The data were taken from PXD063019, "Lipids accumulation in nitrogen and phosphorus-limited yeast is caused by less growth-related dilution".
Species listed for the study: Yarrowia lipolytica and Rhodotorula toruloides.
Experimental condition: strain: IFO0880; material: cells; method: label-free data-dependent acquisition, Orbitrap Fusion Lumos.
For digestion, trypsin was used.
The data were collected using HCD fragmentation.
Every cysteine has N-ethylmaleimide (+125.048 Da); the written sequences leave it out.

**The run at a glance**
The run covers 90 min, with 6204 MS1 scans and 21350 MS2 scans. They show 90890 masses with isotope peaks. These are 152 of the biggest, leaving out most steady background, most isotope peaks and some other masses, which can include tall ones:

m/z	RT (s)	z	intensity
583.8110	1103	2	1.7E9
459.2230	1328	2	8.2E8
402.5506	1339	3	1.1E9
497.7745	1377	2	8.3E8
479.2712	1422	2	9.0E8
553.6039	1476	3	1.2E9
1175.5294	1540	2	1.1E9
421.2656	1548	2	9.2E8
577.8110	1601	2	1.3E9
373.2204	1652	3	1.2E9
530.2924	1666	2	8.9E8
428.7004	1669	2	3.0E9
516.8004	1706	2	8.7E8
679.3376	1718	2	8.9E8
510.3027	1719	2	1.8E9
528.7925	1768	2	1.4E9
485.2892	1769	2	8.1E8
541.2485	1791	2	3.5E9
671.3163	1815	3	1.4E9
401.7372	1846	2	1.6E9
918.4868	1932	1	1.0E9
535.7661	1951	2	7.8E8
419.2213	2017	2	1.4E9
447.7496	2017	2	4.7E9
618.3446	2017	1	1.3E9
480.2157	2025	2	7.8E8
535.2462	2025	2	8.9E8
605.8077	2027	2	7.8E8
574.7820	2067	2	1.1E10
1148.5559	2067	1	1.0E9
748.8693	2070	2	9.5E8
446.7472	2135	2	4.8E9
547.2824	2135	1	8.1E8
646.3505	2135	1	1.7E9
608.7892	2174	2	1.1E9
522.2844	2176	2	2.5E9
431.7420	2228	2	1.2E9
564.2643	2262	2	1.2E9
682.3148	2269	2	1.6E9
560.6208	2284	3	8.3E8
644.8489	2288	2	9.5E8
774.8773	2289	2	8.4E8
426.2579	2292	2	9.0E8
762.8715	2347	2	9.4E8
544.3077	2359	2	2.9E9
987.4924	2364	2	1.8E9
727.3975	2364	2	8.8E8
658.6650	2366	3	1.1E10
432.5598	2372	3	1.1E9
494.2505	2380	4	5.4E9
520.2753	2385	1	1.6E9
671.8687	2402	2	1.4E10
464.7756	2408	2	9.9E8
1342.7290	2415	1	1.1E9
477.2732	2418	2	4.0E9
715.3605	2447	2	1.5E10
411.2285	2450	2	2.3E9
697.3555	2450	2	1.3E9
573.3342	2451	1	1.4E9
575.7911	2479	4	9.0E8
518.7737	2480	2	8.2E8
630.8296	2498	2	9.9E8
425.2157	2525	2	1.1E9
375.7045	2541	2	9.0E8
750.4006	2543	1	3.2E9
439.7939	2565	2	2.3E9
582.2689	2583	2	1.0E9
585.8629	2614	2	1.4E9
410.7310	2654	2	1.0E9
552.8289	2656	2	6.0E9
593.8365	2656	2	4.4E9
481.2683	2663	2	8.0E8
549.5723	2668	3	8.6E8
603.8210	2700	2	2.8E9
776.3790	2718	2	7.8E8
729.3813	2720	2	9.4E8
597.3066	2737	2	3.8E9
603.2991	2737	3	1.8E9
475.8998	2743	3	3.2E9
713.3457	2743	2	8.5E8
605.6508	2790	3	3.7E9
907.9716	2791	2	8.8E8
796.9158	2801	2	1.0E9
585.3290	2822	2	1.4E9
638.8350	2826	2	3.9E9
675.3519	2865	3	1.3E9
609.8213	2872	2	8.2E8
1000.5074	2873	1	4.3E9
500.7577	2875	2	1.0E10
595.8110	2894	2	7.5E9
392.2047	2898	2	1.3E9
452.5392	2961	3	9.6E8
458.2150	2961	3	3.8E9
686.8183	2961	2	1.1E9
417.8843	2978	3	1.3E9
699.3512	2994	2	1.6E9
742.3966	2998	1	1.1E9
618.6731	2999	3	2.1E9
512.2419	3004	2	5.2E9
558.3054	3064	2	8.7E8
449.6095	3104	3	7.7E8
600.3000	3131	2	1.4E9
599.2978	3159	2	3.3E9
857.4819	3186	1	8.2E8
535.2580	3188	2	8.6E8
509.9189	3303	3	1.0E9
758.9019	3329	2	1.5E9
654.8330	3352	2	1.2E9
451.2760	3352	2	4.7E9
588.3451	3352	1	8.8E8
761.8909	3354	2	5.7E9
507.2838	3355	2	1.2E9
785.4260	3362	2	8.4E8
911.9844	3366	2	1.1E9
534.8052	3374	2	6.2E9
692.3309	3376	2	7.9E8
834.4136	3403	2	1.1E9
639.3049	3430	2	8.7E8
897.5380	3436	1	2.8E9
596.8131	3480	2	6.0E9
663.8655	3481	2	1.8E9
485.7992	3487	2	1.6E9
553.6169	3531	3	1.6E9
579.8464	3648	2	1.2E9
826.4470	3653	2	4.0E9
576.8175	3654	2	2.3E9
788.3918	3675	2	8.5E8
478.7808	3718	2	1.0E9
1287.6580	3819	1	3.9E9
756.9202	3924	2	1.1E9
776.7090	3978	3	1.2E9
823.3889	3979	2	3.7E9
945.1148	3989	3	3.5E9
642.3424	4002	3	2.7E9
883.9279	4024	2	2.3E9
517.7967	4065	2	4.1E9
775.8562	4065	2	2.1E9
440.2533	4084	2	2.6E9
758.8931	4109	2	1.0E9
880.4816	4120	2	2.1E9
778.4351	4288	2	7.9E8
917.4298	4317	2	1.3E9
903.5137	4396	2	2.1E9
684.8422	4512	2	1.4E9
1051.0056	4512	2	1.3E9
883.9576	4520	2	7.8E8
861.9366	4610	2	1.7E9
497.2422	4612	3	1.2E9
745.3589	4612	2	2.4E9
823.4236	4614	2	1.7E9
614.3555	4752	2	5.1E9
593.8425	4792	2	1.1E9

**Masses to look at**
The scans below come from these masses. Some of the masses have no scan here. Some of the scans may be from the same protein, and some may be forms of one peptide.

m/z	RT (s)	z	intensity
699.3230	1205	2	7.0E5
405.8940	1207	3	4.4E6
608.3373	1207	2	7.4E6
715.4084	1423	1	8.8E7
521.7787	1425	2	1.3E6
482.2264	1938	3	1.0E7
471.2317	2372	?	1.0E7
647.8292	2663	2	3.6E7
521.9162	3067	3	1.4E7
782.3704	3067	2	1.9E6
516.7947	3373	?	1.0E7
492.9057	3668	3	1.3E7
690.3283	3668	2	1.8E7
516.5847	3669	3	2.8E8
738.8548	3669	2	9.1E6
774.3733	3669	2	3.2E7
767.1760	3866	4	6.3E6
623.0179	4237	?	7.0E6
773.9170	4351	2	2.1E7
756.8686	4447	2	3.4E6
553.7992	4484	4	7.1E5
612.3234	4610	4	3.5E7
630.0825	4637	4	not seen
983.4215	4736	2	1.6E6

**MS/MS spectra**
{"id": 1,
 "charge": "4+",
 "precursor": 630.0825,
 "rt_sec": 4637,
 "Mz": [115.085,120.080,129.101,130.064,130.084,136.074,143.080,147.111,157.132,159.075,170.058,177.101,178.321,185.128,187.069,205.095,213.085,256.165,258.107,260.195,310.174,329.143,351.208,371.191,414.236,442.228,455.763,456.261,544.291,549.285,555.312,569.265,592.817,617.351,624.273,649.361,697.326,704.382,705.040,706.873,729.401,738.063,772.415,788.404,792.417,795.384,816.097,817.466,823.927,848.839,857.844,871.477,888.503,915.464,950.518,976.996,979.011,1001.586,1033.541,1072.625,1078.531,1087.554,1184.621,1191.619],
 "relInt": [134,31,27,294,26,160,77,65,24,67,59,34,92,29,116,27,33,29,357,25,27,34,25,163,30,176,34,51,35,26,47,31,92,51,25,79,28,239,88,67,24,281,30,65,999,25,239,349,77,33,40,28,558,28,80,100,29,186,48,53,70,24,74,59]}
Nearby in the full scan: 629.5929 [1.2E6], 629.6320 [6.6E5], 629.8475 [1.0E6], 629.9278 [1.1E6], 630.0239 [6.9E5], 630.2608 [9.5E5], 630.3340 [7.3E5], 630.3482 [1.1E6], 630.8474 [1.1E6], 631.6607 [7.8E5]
Peptide matches:
- AAYVRPGGVAYDLPHGLLEDIYK (confidence 0.99)
Ion assignments:
  792.417 y21+++
  738.063 y20+++
  816.097 y22+++
  136.074 Imm-Y
  115.085 a2
  592.817 y10++
  705.040 y19+++
  950.518 y8
  649.361 y11++
  823.927 y14++
  143.080 b2
  1184.621 y10
  706.873 y12++
  147.111 y1
  788.404 y13++
  544.291 y9++
  772.415 b8
  979.011 y18++
  871.477 b9
  129.101 y1-H2O
  310.174 y2
  130.084 y1-NH3
  1087.554 b11-H2O

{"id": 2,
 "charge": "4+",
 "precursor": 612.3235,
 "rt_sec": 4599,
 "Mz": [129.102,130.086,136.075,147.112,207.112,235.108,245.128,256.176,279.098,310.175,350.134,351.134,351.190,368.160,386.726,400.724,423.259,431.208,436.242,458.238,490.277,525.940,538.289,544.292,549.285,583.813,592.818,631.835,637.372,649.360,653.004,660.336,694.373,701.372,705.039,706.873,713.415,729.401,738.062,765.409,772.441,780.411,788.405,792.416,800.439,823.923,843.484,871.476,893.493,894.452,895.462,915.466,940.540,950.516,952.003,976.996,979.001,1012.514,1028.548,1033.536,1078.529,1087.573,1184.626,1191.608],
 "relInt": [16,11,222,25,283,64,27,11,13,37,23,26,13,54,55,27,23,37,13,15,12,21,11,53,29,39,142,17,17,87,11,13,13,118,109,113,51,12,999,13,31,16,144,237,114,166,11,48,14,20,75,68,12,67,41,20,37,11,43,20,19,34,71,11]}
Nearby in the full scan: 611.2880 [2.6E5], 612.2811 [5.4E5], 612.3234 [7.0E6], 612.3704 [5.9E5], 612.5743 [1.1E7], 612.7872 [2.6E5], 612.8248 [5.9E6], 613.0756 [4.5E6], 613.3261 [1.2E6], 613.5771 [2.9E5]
Against scan 1, this peptide measures about 71.04 Da lighter. The peaks in common include scan 1's y11++, y12++, y13++, y14++, y18++, y19+++, y20+++ and y21+++. Shifted by that mass: that scan's b8 to 701.372 (b7 here), b9 to 800.439 (b8 here).
Peptide matches:
- AYVRPGGVAYDLPHGLLEDIYK (confidence 0.99)
Ion assignments:
  738.062 y20+++
  207.112 a2
  792.416 y21+++
  136.075 Imm-Y
  823.923 y14++
  788.405 y13++
  592.818 y10++
  701.372 b7
  800.439 b8
  706.873 y12++
  705.039 y19+++
  649.360 y11++
  1184.626 y10
  950.516 y8
  235.108 b2
  544.292 y9++
  871.476 b9
  583.813 y10-H2O++
  979.001 y18++
  310.175 y2
  1087.573 y9
  772.441 a8
  400.724 b8++
  147.112 y1
  423.259 y3
  350.134 internal AYD
  525.940 y13+++
  631.835 b12++
  780.411 y6
  129.102 y1-H2O
  893.493 y7
  279.098 internal YD
  436.242 b9++
  351.190 b7++
  490.277 b4
  538.289 y4
  256.176 internal VR
  653.004 y18+++
  843.484 a9
  1012.514 b19++
  130.086 y1-NH3

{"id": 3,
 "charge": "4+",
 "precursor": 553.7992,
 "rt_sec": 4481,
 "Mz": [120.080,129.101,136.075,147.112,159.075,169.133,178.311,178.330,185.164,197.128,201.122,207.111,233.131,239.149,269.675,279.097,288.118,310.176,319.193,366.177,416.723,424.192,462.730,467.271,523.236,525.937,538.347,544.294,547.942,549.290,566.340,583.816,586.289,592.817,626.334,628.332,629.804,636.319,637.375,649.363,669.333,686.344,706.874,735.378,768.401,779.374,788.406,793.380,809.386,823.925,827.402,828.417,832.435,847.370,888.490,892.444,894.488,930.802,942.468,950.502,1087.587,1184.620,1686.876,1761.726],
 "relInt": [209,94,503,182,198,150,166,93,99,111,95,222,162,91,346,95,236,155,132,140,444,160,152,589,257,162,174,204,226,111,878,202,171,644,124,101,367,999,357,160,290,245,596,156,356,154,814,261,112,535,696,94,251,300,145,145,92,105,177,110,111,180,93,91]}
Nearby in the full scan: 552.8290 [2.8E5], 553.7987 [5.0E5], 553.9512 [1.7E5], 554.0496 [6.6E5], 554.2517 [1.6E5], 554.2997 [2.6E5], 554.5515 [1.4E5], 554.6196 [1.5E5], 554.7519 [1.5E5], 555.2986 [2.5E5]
Against scan 2, the neutral mass is about 234.10 Da lighter. Recurring here: scan 2's y9++, y10, y10++, y11++, y12++, y13++, y13+++ and y14++. Moved by the same mass, divided by the ion's charge: that scan's b7 to 467.271 (b5 here), b8 to 566.340 (b6 here), b9 to 637.375 (b7 here), b9++ to 319.193 (b7++ here).
Peptide matches:
- VRPGGVAYDLPHGLLEDIYK (confidence 0.99)
Ion assignments:
  566.340 b6
  788.406 y13++
  592.817 y10++
  706.874 y12++
  467.271 b5
  823.925 y14++
  136.075 Imm-Y
  637.375 b7
  120.080 b2-NH3++
  544.294 y9++
  583.816 y10-H2O++
  147.112 y1
  1184.620 y10
  538.347 a6
  525.937 y13+++
  649.363 y11++
  310.176 y2
  319.193 b7++
  549.290 precursor-H2O++++
  1087.587 y9
  950.502 y8
  279.097 internal YD
  129.101 y1-H2O
  239.149 b2-NH3

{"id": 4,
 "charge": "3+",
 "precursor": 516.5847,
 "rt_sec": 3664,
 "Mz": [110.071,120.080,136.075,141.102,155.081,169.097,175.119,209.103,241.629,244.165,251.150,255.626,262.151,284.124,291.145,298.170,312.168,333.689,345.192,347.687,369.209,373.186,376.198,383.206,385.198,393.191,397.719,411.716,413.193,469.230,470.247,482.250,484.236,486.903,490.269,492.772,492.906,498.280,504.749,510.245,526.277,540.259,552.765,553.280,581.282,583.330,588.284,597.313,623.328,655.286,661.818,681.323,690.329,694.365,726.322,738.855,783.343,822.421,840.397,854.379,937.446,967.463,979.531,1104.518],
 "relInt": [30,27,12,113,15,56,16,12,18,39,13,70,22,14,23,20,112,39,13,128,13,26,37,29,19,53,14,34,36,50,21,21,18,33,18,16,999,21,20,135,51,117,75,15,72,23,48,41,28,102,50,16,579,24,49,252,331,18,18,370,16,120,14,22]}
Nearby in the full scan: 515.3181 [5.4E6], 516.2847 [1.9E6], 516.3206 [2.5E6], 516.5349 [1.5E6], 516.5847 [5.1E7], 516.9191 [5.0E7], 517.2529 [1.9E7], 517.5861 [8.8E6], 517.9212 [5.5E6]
Peptide matches:
- APGFAHLAGADFMSR (confidence 0.99)
Ion assignments:
  492.906 y14+++
  690.329 y13++
  854.379 y8
  783.343 y7
  738.855 y14++
  510.245 internal PGFAH
  347.687 b7++
  967.463 y9
  540.259 y4
  141.102 a2
  655.286 y5
  552.765 y10++
  581.282 b6
  169.097 b2
  393.191 y3
  661.818 y12++
  726.322 y6
  588.284 y11++
  413.193 internal GFAH
  411.716 b9++
  110.071 Imm-H
  383.206 b8++
  623.328 internal PGFAHL
  120.080 Imm-F
  373.186 b4
  694.365 b7
  291.145 b6++
  1104.518 y10
  262.151 y2
  504.749 b11++
  484.236 y9++
  822.421 b9
  175.119 y1
  681.323 y13-H2O++
  155.081 internal PG
  345.192 a4
  251.150 internal HL
  209.103 internal AH

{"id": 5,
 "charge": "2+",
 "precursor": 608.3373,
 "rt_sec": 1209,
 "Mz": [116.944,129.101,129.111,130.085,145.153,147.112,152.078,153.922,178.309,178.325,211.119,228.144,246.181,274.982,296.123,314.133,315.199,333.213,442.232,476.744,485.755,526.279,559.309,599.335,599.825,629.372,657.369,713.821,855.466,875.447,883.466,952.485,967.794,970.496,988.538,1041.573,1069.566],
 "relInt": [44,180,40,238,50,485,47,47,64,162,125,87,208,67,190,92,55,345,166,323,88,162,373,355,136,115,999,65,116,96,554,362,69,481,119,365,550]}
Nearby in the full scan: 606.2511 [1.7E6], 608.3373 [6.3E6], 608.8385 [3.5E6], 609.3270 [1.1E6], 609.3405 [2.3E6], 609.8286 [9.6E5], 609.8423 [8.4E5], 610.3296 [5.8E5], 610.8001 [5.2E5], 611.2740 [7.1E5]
Peptide matches:
- ARLSTQPESVK (confidence 0.99)
Ion assignments:
  657.369 b6
  883.466 b8
  1069.566 b10
  147.112 y1
  970.496 b9
  559.309 y5
  1041.573 a10
  952.485 b9-H2O
  599.335 precursor-H2O++
  333.213 y3
  476.744 b9-H2O++
  130.085 y1-NH3
  246.181 y2
  296.123 internal PES-H2O
  129.101 y1-H2O
  442.232 b8++
  526.279 b10-H2O++
  599.825 precursor-NH3++
  211.119 b2-NH3
  988.538 y9
  855.466 a8
  629.372 a6
  875.447 y8
  314.133 internal PES
  485.755 b9++
  228.144 b2
  315.199 y3-H2O

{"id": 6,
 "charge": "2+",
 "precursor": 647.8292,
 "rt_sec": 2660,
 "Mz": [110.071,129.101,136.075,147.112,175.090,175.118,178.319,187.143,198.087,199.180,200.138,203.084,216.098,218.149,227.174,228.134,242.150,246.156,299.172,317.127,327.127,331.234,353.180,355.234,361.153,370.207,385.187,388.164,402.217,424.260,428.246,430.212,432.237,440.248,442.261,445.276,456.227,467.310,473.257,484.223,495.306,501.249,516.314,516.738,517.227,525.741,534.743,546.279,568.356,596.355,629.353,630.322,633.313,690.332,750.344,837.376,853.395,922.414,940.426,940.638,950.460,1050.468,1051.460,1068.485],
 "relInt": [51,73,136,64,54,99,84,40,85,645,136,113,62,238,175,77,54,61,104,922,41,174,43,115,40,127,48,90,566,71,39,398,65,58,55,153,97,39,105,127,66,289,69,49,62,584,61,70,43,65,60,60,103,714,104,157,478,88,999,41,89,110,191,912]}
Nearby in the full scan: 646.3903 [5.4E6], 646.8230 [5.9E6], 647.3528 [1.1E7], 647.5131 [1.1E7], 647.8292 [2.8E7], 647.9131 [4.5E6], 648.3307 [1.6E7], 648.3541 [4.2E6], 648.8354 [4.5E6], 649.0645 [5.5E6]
Peptide matches:
- LIQSYGSNWAR (confidence 0.99)
Ion assignments:
  940.426 y8
  1068.485 y9
  690.332 y6
  199.180 a2
  525.741 y9-H2O++
  853.395 y7
  1051.460 y9-NH3
  227.174 b2
  136.075 Imm-Y
  355.234 b3
  1050.468 y9-H2O
  633.313 y5
  175.118 y1
  388.164 internal SNW
  922.414 y8-H2O
  198.087 internal QS-H2O
  424.260 b4-H2O
  546.279 y4
  432.237 y3
  216.098 internal QS
  534.743 y9++
  246.156 y2
  442.261 b4
  242.150 internal IQ

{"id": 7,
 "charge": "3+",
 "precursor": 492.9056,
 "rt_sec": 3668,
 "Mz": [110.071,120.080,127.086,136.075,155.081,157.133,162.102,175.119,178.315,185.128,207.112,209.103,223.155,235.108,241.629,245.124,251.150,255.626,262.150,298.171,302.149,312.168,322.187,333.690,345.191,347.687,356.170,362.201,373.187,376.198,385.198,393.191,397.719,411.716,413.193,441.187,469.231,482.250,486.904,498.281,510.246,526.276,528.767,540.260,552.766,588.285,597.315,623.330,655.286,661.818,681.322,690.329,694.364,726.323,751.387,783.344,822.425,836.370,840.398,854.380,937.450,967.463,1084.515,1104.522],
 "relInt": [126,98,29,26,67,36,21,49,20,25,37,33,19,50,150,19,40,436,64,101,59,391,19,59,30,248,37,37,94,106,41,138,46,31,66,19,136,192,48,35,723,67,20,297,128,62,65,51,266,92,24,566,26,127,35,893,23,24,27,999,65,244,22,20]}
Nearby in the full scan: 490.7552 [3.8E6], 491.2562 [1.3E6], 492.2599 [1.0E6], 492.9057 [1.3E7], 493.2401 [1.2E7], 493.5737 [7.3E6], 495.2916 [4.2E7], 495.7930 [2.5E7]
Relative to scan 4, the neutral mass is about 71.04 Da lighter. The two peak together, so the shorter may have broken off the longer in the ion source. The peaks in common include that scan's y7, y8, y9, y10, y10++, y11++, y12++ and y13++. Shifted by that mass, divided by the ion's charge: scan 4's b4 to 302.149 (b3 here), b6 to 510.246 (b5 here), b6++ to 255.626 (b5++ here), b7 to 623.330 (b6 here), b7++ to 312.168 (b6++ here).
Peptide matches:
- PGFAHLAGADFMSR (confidence 0.99)
Ion assignments:
  854.380 y8
  783.344 y7
  510.246 b5
  690.329 y13++
  255.626 b5++
  312.168 b6++
  540.260 y4
  655.286 y5
  347.687 b7++
  967.463 y9
  482.250 a5
  393.191 y3
  469.231 b10++
  552.766 y10++
  726.323 y6
  110.071 Imm-H
  376.198 b8++
  120.080 Imm-F
  373.187 b4
  661.818 y12++
  155.081 b2
  413.193 internal GFAH
  937.450 b10
  262.150 y2
  588.285 y11++
  302.149 b3
  623.330 b6
  175.119 y1
  486.904 precursor-H2O+++
  251.150 internal HL
  356.170 internal FAH
  157.133 internal LA-CO
  751.387 b8
  209.103 internal AH
  411.716 b9++
  345.191 a4
  127.086 a2
  694.364 b7
  185.128 internal LA
  681.322 y13-H2O++
  836.370 y8-H2O
  822.425 b9
  1084.515 b11
  1104.522 y10
  245.124 y2-NH3
  322.187 internal AHL
  223.155 internal HL-CO

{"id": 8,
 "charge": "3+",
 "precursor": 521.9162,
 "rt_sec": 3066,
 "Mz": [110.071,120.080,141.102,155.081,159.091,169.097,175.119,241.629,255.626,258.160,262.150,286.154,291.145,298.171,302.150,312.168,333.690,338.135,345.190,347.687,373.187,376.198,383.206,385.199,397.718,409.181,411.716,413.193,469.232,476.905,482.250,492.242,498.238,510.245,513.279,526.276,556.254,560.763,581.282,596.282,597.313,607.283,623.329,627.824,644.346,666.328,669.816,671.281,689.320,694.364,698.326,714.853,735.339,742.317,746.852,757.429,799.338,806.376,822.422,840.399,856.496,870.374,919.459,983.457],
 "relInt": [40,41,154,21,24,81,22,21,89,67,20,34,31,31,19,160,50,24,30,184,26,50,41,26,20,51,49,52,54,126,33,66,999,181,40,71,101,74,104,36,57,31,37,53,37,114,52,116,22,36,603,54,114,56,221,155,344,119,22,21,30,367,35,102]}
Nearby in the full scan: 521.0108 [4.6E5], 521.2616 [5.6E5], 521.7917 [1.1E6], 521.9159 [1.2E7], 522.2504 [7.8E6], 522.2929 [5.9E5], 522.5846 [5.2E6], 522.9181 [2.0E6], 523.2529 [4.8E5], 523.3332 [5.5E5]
Against scan 4, this peptide measures about 15.99 Da heavier. Shared peaks include scan 4's b6++, b7, b7++, b8++, b9, b9++, y1 and y2. Shifted by that mass: that scan's y3 to 409.181, y4 to 556.254, y5 to 671.281, y6 to 742.317, y7 to 799.338.
Peptide matches:
- APGFAHLAGADFM[+15.9949]SR (confidence 0.99)
Ion assignments:
  498.238 y14+++
  698.326 y13++
  870.374 y8
  799.338 y7
  746.852 y14++
  347.687 b7++
  510.245 internal PGFAH
  141.102 a2
  806.376 y8-CH4SO
  671.281 y5
  735.339 y7-CH4SO
  666.328 y13-CH4SO++
  581.282 b6
  983.457 y9
  556.254 y4
  169.097 b2
  560.763 y10++
  742.317 y6
  714.853 y14-CH4SO++
  669.816 y12++
  413.193 internal GFAH
  409.181 y3
  411.716 b9++
  120.080 Imm-F
  383.206 b8++
  110.071 Imm-H
  623.329 internal PGFAHL
  596.282 y11++
  694.364 b7
  919.459 y9-CH4SO
  607.283 y5-CH4SO
  291.145 b6++
  345.190 a4
  373.187 b4
  822.422 b9
  175.119 y1
  689.320 y13-H2O++
  155.081 internal PG
  262.150 y2
  302.150 internal PGF

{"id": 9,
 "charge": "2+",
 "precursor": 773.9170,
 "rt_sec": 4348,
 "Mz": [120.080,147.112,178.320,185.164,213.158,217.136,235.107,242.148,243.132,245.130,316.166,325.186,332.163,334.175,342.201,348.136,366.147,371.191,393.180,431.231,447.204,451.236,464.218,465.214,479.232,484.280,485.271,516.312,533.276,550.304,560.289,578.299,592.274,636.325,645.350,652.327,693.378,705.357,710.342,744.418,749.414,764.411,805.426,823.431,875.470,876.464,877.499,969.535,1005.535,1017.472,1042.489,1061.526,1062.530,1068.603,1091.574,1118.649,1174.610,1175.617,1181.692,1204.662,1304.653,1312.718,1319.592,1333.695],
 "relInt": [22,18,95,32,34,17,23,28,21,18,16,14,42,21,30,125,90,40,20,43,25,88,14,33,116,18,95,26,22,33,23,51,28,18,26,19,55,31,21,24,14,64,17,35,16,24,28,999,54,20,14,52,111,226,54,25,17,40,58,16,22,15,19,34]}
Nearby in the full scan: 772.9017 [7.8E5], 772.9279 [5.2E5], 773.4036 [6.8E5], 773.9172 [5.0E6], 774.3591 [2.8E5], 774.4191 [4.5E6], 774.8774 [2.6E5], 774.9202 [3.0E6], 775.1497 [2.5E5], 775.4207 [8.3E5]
Peptide matches:
- FSMIVPQVEQQLK (confidence 0.99)
Ion assignments:
  969.535 y8
  1068.603 y9
  348.136 b3-H2O
  479.232 b4
  485.271 y8++
  366.147 b3
  451.236 a4
  1181.692 y10
  578.299 b5
  431.231 internal SMIV
  332.163 internal SMI
  213.158 internal IV
  550.304 a5
  185.164 internal IV-CO
  242.148 internal QL
  516.312 y4
  645.350 y5
  744.418 y6
  235.107 b2
  560.289 b5-H2O
  120.080 Imm-F
  710.342 internal PQVEQQ
  147.112 y1
  245.130 internal MI
  217.136 internal MI-CO
  1312.718 y11
  325.186 internal VPQ

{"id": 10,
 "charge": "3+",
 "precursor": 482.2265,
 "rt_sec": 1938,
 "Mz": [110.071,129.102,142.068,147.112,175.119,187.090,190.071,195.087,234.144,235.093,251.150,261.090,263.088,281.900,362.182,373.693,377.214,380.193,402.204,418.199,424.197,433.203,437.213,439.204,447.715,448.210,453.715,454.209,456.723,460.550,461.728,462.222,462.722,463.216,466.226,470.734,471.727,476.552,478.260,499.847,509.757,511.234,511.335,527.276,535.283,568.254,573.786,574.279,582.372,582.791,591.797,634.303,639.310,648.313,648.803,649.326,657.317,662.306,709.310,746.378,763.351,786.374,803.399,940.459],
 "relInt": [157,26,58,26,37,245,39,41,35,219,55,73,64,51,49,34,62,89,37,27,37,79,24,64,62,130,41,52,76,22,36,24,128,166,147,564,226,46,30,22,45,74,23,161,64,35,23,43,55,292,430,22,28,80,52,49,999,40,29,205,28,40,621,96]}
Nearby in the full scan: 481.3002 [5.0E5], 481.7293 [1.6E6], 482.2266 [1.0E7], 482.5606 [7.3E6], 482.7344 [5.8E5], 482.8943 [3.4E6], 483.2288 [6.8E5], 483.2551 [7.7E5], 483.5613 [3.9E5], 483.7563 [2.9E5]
Peptide matches:
- MMELHGPNGTTTR (confidence 0.99)
Ion assignments:
  657.317 y12++
  803.399 y8
  470.734 y9++
  591.797 y11++
  582.791 y11-H2O++
  235.093 a2
  746.378 y7
  527.276 y10++
  110.071 Imm-H
  940.459 y9
  380.193 internal ELH
  648.313 y12-H2O++
  511.234 internal MELH
  261.090 internal ME
  535.283 y5
  263.088 b2
  377.214 y3
  251.150 internal LH
  648.803 y12-NH3++
  362.182 internal ELH-H2O
  649.326 y6
  476.552 precursor-NH3+++
  195.087 internal HG
  786.374 y8-NH3
  175.119 y1
  402.204 y8++
  461.728 y9-H2O++
  373.693 y7++
  478.260 y4
  437.213 internal ELHG
  462.222 y9-NH3++
Probably co-isolated: RAAIVAVEAEGETK (3+), giving y1 147.112, b5 511.335, b6 582.372, y6 634.303, y7 763.351

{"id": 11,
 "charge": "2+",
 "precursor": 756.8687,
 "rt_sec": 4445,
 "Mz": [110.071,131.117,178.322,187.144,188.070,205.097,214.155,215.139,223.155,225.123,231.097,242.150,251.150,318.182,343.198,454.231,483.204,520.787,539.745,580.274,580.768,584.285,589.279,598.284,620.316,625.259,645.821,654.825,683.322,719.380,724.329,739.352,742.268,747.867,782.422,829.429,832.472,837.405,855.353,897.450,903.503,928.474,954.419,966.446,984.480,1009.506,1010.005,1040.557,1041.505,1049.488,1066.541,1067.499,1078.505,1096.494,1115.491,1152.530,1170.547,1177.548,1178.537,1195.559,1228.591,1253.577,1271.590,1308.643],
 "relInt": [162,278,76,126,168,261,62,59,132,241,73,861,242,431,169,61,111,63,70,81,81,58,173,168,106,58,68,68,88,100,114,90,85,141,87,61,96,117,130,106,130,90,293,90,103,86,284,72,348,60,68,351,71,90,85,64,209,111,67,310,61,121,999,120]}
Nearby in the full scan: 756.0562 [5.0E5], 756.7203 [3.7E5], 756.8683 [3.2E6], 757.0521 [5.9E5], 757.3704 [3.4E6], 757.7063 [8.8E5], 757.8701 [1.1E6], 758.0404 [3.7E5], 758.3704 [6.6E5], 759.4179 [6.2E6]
Peptide matches: no confident match

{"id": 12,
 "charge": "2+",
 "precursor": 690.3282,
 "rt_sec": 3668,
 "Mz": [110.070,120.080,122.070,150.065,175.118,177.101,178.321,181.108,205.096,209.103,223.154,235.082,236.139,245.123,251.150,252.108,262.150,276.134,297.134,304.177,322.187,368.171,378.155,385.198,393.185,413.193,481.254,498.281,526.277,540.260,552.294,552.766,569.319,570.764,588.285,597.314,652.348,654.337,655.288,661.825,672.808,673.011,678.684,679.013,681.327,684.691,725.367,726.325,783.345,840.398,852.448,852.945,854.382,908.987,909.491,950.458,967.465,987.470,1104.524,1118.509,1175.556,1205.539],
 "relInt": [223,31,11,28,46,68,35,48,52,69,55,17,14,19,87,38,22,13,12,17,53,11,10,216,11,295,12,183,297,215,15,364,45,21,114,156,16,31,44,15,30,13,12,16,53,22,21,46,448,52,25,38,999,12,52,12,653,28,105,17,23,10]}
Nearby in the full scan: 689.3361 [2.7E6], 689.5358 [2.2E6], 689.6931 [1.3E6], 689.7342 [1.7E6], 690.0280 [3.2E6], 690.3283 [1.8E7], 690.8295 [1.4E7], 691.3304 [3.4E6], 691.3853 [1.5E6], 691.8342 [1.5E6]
Against scan 7, this peptide measures about 97.05 Da lighter. The two peak together, so the shorter may have broken off the longer in the ion source. Shared peaks include scan 7's y6, y7, y8, y9, y10, y10++, y11++ and y12++. Moved by the same mass: that scan's b3 to 205.096 (b2 here), b4 to 276.134 (b3 here), b5 to 413.193 (b4 here), b6 to 526.277 (b5 here), b7 to 597.314 (b6 here).
Peptide matches:
- GFAHLAGADFMSR (confidence 0.99)
Ion assignments:
  854.382 y8
  967.465 y9
  783.345 y7
  552.766 y10++
  526.277 b5
  413.193 b4
  110.070 Imm-H
  385.198 a4
  540.260 y4
  498.281 a5
  597.314 b6
  588.285 y11++
  1104.524 y10
  251.150 internal HL
  209.103 internal AH
  177.101 a2
  223.154 internal HL-CO
  322.187 internal AHL
  681.327 precursor-H2O++
  840.398 b9
  205.096 b2
  181.108 internal AH-CO
  175.118 y1
  726.325 y6
  569.319 a6
  655.288 y5
  120.080 Imm-F
  654.337 b7
  987.470 b10
  1175.556 y11
  262.150 y2
  725.367 b8
  245.123 y2-NH3
  1118.509 b11
  661.825 y12++
  276.134 b3
  1205.539 b12

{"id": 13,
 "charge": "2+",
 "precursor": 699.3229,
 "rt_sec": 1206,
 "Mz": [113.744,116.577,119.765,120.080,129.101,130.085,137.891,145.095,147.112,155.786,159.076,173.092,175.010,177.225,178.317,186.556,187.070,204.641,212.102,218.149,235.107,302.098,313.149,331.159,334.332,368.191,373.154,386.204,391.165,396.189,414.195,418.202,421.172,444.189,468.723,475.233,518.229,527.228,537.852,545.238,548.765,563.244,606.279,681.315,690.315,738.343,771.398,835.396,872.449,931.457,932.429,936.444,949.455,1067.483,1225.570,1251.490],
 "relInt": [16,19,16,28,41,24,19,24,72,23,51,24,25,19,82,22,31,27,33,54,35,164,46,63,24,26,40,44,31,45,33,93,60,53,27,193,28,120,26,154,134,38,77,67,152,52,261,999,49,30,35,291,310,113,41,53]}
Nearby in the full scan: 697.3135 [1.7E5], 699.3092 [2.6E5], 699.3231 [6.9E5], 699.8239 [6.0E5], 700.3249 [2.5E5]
Peptide matches:
- ATGTMTPGGSTM[+15.9949]AAK (confidence 0.99)
Ion assignments:
  835.396 y9
  936.444 y10
  771.398 y9-CH4SO
  545.238 b6-H2O
  690.315 precursor-H2O++
  1067.483 y11
  418.202 y9++
  147.112 y1
  681.315 y7
  331.159 b4
  218.149 y2
  444.189 b5-H2O
  738.343 y8
  159.076 internal TG
  872.449 y10-CH4SO
  313.149 b4-H2O
  386.204 y9-CH4SO++
  129.101 y1-H2O
  563.244 b6
  212.102 b3-H2O
  391.165 internal TGTM
  468.723 y10++
  145.095 a2
  130.085 y1-NH3
  173.092 b2

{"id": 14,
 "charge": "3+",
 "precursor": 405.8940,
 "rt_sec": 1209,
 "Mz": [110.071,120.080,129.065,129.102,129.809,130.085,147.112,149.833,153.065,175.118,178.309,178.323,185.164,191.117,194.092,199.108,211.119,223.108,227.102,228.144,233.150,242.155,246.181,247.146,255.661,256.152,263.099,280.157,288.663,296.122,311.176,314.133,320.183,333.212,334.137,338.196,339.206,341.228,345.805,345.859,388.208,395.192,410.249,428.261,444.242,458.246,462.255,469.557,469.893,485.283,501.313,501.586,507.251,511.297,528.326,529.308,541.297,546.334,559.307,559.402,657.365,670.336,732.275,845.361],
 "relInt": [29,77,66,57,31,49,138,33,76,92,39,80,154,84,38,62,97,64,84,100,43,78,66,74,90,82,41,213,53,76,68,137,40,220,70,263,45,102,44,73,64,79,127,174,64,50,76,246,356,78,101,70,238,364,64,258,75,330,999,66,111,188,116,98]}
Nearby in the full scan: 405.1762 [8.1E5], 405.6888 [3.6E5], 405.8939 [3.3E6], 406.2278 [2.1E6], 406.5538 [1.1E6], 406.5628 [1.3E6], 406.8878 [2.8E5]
The same neutral mass as scan 5, at another charge and at about the same time. Recurring here: that scan's b2, b6, y1, y2, y3 and y5.
Peptide matches:
- ARLSTQPESVK (confidence 0.99)
Ion assignments:
  559.307 y5
  511.297 b5-H2O
  529.308 b5
  333.212 y3
  280.157 y5++
  670.336 y6-NH3
  428.261 b4
  147.112 y1
  314.133 internal PES
  410.249 b4-H2O
  657.365 b6
  341.228 b3
  501.313 a5
  228.144 b2
  211.119 b2-NH3
  227.102 internal PE
  256.152 b5-H2O++
  462.255 y4
  296.122 internal PES-H2O
  541.297 y5-H2O
  246.181 y2
  444.242 y4-H2O
  199.108 internal PE-CO
  129.102 y1-H2O
  130.085 y1-NH3
  320.183 b6-H2O++

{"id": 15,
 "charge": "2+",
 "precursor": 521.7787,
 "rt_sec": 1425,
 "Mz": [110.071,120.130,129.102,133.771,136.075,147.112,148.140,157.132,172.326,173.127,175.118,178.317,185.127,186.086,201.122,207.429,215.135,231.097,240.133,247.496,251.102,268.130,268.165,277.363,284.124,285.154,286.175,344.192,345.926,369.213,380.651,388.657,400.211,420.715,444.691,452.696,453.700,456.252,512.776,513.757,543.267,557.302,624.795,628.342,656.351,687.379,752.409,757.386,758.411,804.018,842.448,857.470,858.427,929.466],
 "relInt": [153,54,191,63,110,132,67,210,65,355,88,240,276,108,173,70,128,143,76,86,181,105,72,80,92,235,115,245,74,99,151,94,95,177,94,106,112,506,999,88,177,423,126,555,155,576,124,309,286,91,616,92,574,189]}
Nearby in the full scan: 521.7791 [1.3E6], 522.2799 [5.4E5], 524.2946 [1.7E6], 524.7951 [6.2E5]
Peptide matches:
- LATEATPSPR (confidence 0.99)
Ion assignments:
  512.776 precursor-H2O++
  858.427 y8
  628.342 y6
  456.252 y4
  557.302 y5
  757.386 y7
  185.127 b2
  157.132 a2
  929.466 y9
  420.715 y8-H2O++
  231.097 internal TE
  286.175 b3
  175.118 y1
  268.165 b3-H2O

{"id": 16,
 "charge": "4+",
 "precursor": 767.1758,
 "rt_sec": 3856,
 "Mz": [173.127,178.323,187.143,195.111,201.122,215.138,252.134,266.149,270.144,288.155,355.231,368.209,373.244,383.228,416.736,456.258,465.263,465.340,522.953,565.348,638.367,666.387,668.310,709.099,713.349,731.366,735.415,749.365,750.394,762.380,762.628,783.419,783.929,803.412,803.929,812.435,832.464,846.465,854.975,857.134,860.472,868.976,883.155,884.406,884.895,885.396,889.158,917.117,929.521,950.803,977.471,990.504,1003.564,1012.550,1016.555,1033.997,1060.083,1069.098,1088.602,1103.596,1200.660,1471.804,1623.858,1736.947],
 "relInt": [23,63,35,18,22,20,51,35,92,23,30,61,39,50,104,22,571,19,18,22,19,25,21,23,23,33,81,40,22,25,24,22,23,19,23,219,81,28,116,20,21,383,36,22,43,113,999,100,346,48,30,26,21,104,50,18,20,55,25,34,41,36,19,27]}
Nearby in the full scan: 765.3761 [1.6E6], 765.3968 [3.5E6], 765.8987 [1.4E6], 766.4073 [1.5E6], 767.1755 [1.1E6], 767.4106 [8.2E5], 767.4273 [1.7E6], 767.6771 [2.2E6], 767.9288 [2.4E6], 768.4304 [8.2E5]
Peptide matches:
- LSSLPPAPASLPARPPAATNGGLPPPPSIGHK (confidence 0.90)
Ion assignments:
  889.158 y28+++
  465.263 y9++
  929.521 y9
  1012.550 b22++
  416.736 y8++
  270.144 b3-H2O
  832.464 y8
  735.415 y7
  368.209 y7++
  1069.098 b23++
  383.228 b4-H2O
  1016.555 y21++
  1200.660 y25++
  266.149 internal PPA
  666.387 b7
  288.155 b3
  173.127 a2
  201.122 b2
  456.258 y9-H2O++
  1060.083 b23-H2O++
  638.367 y6
  195.111 internal PP

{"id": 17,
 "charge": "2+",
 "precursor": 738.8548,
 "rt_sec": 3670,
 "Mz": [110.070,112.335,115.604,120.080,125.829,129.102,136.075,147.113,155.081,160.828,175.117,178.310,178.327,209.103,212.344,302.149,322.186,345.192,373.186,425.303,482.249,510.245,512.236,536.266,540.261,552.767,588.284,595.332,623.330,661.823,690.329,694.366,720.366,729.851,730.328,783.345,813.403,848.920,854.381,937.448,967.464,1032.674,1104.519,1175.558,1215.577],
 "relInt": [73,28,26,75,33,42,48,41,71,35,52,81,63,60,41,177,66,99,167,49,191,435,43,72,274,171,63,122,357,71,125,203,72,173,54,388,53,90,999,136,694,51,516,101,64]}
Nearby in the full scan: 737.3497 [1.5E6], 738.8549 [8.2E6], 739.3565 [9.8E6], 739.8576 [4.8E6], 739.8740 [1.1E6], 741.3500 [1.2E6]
Same neutral mass as scan 7, at another charge and at about the same time. The peaks in common include scan 7's y7, y8, y9, y10, y10++, y11++, y12++ and y13++.
Peptide matches:
- PGFAHLAGADFMSR (confidence 0.99)
Ion assignments:
  854.381 y8
  967.464 y9
  1104.519 y10
  510.245 b5
  783.345 y7
  623.330 b6
  540.261 y4
  694.366 b7
  482.249 a5
  302.149 b3
  729.851 precursor-H2O++
  552.767 y10++
  373.186 b4
  937.448 b10
  690.329 y13++
  595.332 a6
  1175.558 y11
  345.192 a4
  120.080 Imm-F
  110.070 Imm-H
  661.823 y12++
  155.081 b2
  322.186 internal AHL
  588.284 y11++
  209.103 internal AH
  175.117 y1

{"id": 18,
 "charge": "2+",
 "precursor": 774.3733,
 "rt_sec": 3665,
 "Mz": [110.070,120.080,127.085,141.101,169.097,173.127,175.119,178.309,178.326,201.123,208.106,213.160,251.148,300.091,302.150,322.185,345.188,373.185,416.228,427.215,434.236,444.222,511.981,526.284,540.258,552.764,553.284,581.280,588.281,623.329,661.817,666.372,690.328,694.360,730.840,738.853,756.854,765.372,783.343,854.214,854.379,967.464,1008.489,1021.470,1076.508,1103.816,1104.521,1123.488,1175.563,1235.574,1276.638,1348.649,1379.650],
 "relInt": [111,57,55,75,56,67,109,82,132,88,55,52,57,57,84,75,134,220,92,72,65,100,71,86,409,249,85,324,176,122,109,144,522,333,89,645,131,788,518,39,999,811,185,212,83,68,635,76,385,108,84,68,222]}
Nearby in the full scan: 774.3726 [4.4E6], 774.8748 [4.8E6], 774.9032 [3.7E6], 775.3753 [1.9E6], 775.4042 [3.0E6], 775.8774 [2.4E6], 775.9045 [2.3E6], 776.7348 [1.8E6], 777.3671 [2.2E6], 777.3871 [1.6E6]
Same neutral mass as scan 4, at another charge and at about the same time. Recurring here: scan 4's y8, y9, y10, y10++, y11++, y12++, y13++ and y14++.
Peptide matches:
- APGFAHLAGADFMSR (confidence 0.99)
Ion assignments:
  854.379 y8
  967.464 y9
  765.372 precursor-H2O++
  738.853 y14++
  1104.521 y10
  690.328 y13++
  783.343 y7
  540.258 y4
  1175.563 y11
  694.360 b7
  581.280 b6
  552.764 y10++
  1379.650 y13
  373.185 b4
  1008.489 b11
  588.281 y11++
  666.372 a7
  345.188 a4
  623.329 internal PGFAHL
  110.070 Imm-H
  661.817 y12++
  175.119 y1
  444.222 b5
  416.228 a5
  553.284 a6
  302.150 internal PGF
  322.185 internal AHL
  141.101 a2
  251.148 internal HL
  120.080 Imm-F
  169.097 b2
  208.106 b3-H2O

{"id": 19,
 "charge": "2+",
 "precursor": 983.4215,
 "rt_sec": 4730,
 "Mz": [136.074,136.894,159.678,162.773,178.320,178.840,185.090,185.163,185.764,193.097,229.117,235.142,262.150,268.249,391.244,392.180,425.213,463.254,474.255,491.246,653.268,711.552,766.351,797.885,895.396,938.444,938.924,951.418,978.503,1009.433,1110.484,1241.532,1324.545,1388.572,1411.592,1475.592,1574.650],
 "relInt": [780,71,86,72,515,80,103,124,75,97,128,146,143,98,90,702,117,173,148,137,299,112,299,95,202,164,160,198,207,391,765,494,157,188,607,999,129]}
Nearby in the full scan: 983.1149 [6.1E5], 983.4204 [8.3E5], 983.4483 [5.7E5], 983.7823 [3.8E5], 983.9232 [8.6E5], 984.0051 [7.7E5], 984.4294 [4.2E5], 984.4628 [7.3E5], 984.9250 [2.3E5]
Peptide matches:
- LDYVSM[+15.9949]MTNELCYSR (confidence 0.95)
Ion assignments:
  1475.592 y11
  136.074 Imm-Y
  1110.484 y8
  392.180 b3
  1411.592 y11-CH4SO
  1241.532 y9
  1009.433 y7
  653.268 y4
  766.351 y5
  895.396 y6
  951.418 precursor-CH4SO++
  1388.572 y10
  463.254 a4
  262.150 y2
  491.246 b4
  1574.650 y12
  229.117 b2
  425.213 y3

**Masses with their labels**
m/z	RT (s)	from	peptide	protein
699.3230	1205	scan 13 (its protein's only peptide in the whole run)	ATGTMTPGGSTM[+15.9949]AAK	PAN2-PAN3 deadenylation complex subunit PAN3 (A0A0K3CNA9) (rests on one peptide)
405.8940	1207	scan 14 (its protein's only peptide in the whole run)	ARLSTQPESVK	Ribosomal RNA-processing protein 7 C-terminal domain-containing protein (A0A0K3CVS7) (rests on one peptide)
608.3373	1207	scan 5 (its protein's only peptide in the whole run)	ARLSTQPESVK	Ribosomal RNA-processing protein 7 C-terminal domain-containing protein (A0A0K3CVS7) (rests on one peptide)
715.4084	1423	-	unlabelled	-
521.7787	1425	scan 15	LATEATPSPR	RHTO0S03e03004g1_1 (A0A061ARV0)
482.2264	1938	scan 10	MMELHGPNGTTTR	Proteophosphoglycan ppg4 (A0A0K3CT94)
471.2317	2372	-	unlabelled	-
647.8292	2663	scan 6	LIQSYGSNWAR	Proteophosphoglycan ppg4 (A0A0K3CT94)
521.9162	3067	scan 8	APGFAHLAGADFM[+15.9949]SR	RHTO0S03e03004g1_1 (A0A061ARV0)
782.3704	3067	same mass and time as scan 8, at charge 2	APGFAHLAGADFM[+15.9949]SR	RHTO0S03e03004g1_1 (A0A061ARV0)
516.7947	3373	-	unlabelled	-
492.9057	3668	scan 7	PGFAHLAGADFMSR	RHTO0S03e03004g1_1 (A0A061ARV0)
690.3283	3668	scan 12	GFAHLAGADFMSR	RHTO0S03e03004g1_1 (A0A061ARV0)
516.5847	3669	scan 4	APGFAHLAGADFMSR	RHTO0S03e03004g1_1 (A0A061ARV0)
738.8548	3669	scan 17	PGFAHLAGADFMSR	RHTO0S03e03004g1_1 (A0A061ARV0)
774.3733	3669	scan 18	APGFAHLAGADFMSR	RHTO0S03e03004g1_1 (A0A061ARV0)
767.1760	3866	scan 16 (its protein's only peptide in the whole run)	LSSLPPAPASLPARPPAATNGGLPPPPSIGHK	mRNA cap guanine-N(7) methyltransferase (A0A0K3CKS6) (rests on one peptide)
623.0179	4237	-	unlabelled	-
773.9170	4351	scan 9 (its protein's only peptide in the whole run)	FSMIVPQVEQQLK	BY PROTMAP: gi|342321441|gb|EGU13375.1| putative Chloride channel [Rhodotorula glutinis ATCC 204091] (A0A0K3CEH9) (rests on one peptide)
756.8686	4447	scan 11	unlabelled	-
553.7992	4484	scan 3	VRPGGVAYDLPHGLLEDIYK	RHTO0S03e03004g1_1 (A0A061ARV0)
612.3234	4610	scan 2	AYVRPGGVAYDLPHGLLEDIYK	RHTO0S03e03004g1_1 (A0A061ARV0)
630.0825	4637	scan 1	AAYVRPGGVAYDLPHGLLEDIYK	RHTO0S03e03004g1_1 (A0A061ARV0)
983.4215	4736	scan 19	LDYVSM[+15.9949]MTNELCYSR	RHTO0S03e03004g1_1 (A0A061ARV0)

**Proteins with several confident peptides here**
- Scans 1, 2, 3, 4, 7, 8, 12, 15, 17, 18 and 19: 8 peptides of RHTO0S03e03004g1_1 (RHTO0S_03e03004g, A0A061ARV0). These scans cover residues 54-63, 153-167, 238-260 and 440-454 of its 477 residues.
- Scans 6 and 10: 2 peptides of Proteophosphoglycan ppg4 (FGENESH: predicted gene_13.142, A0A0K3CT94). These scans cover residues 999-1022 of its 1083 residues.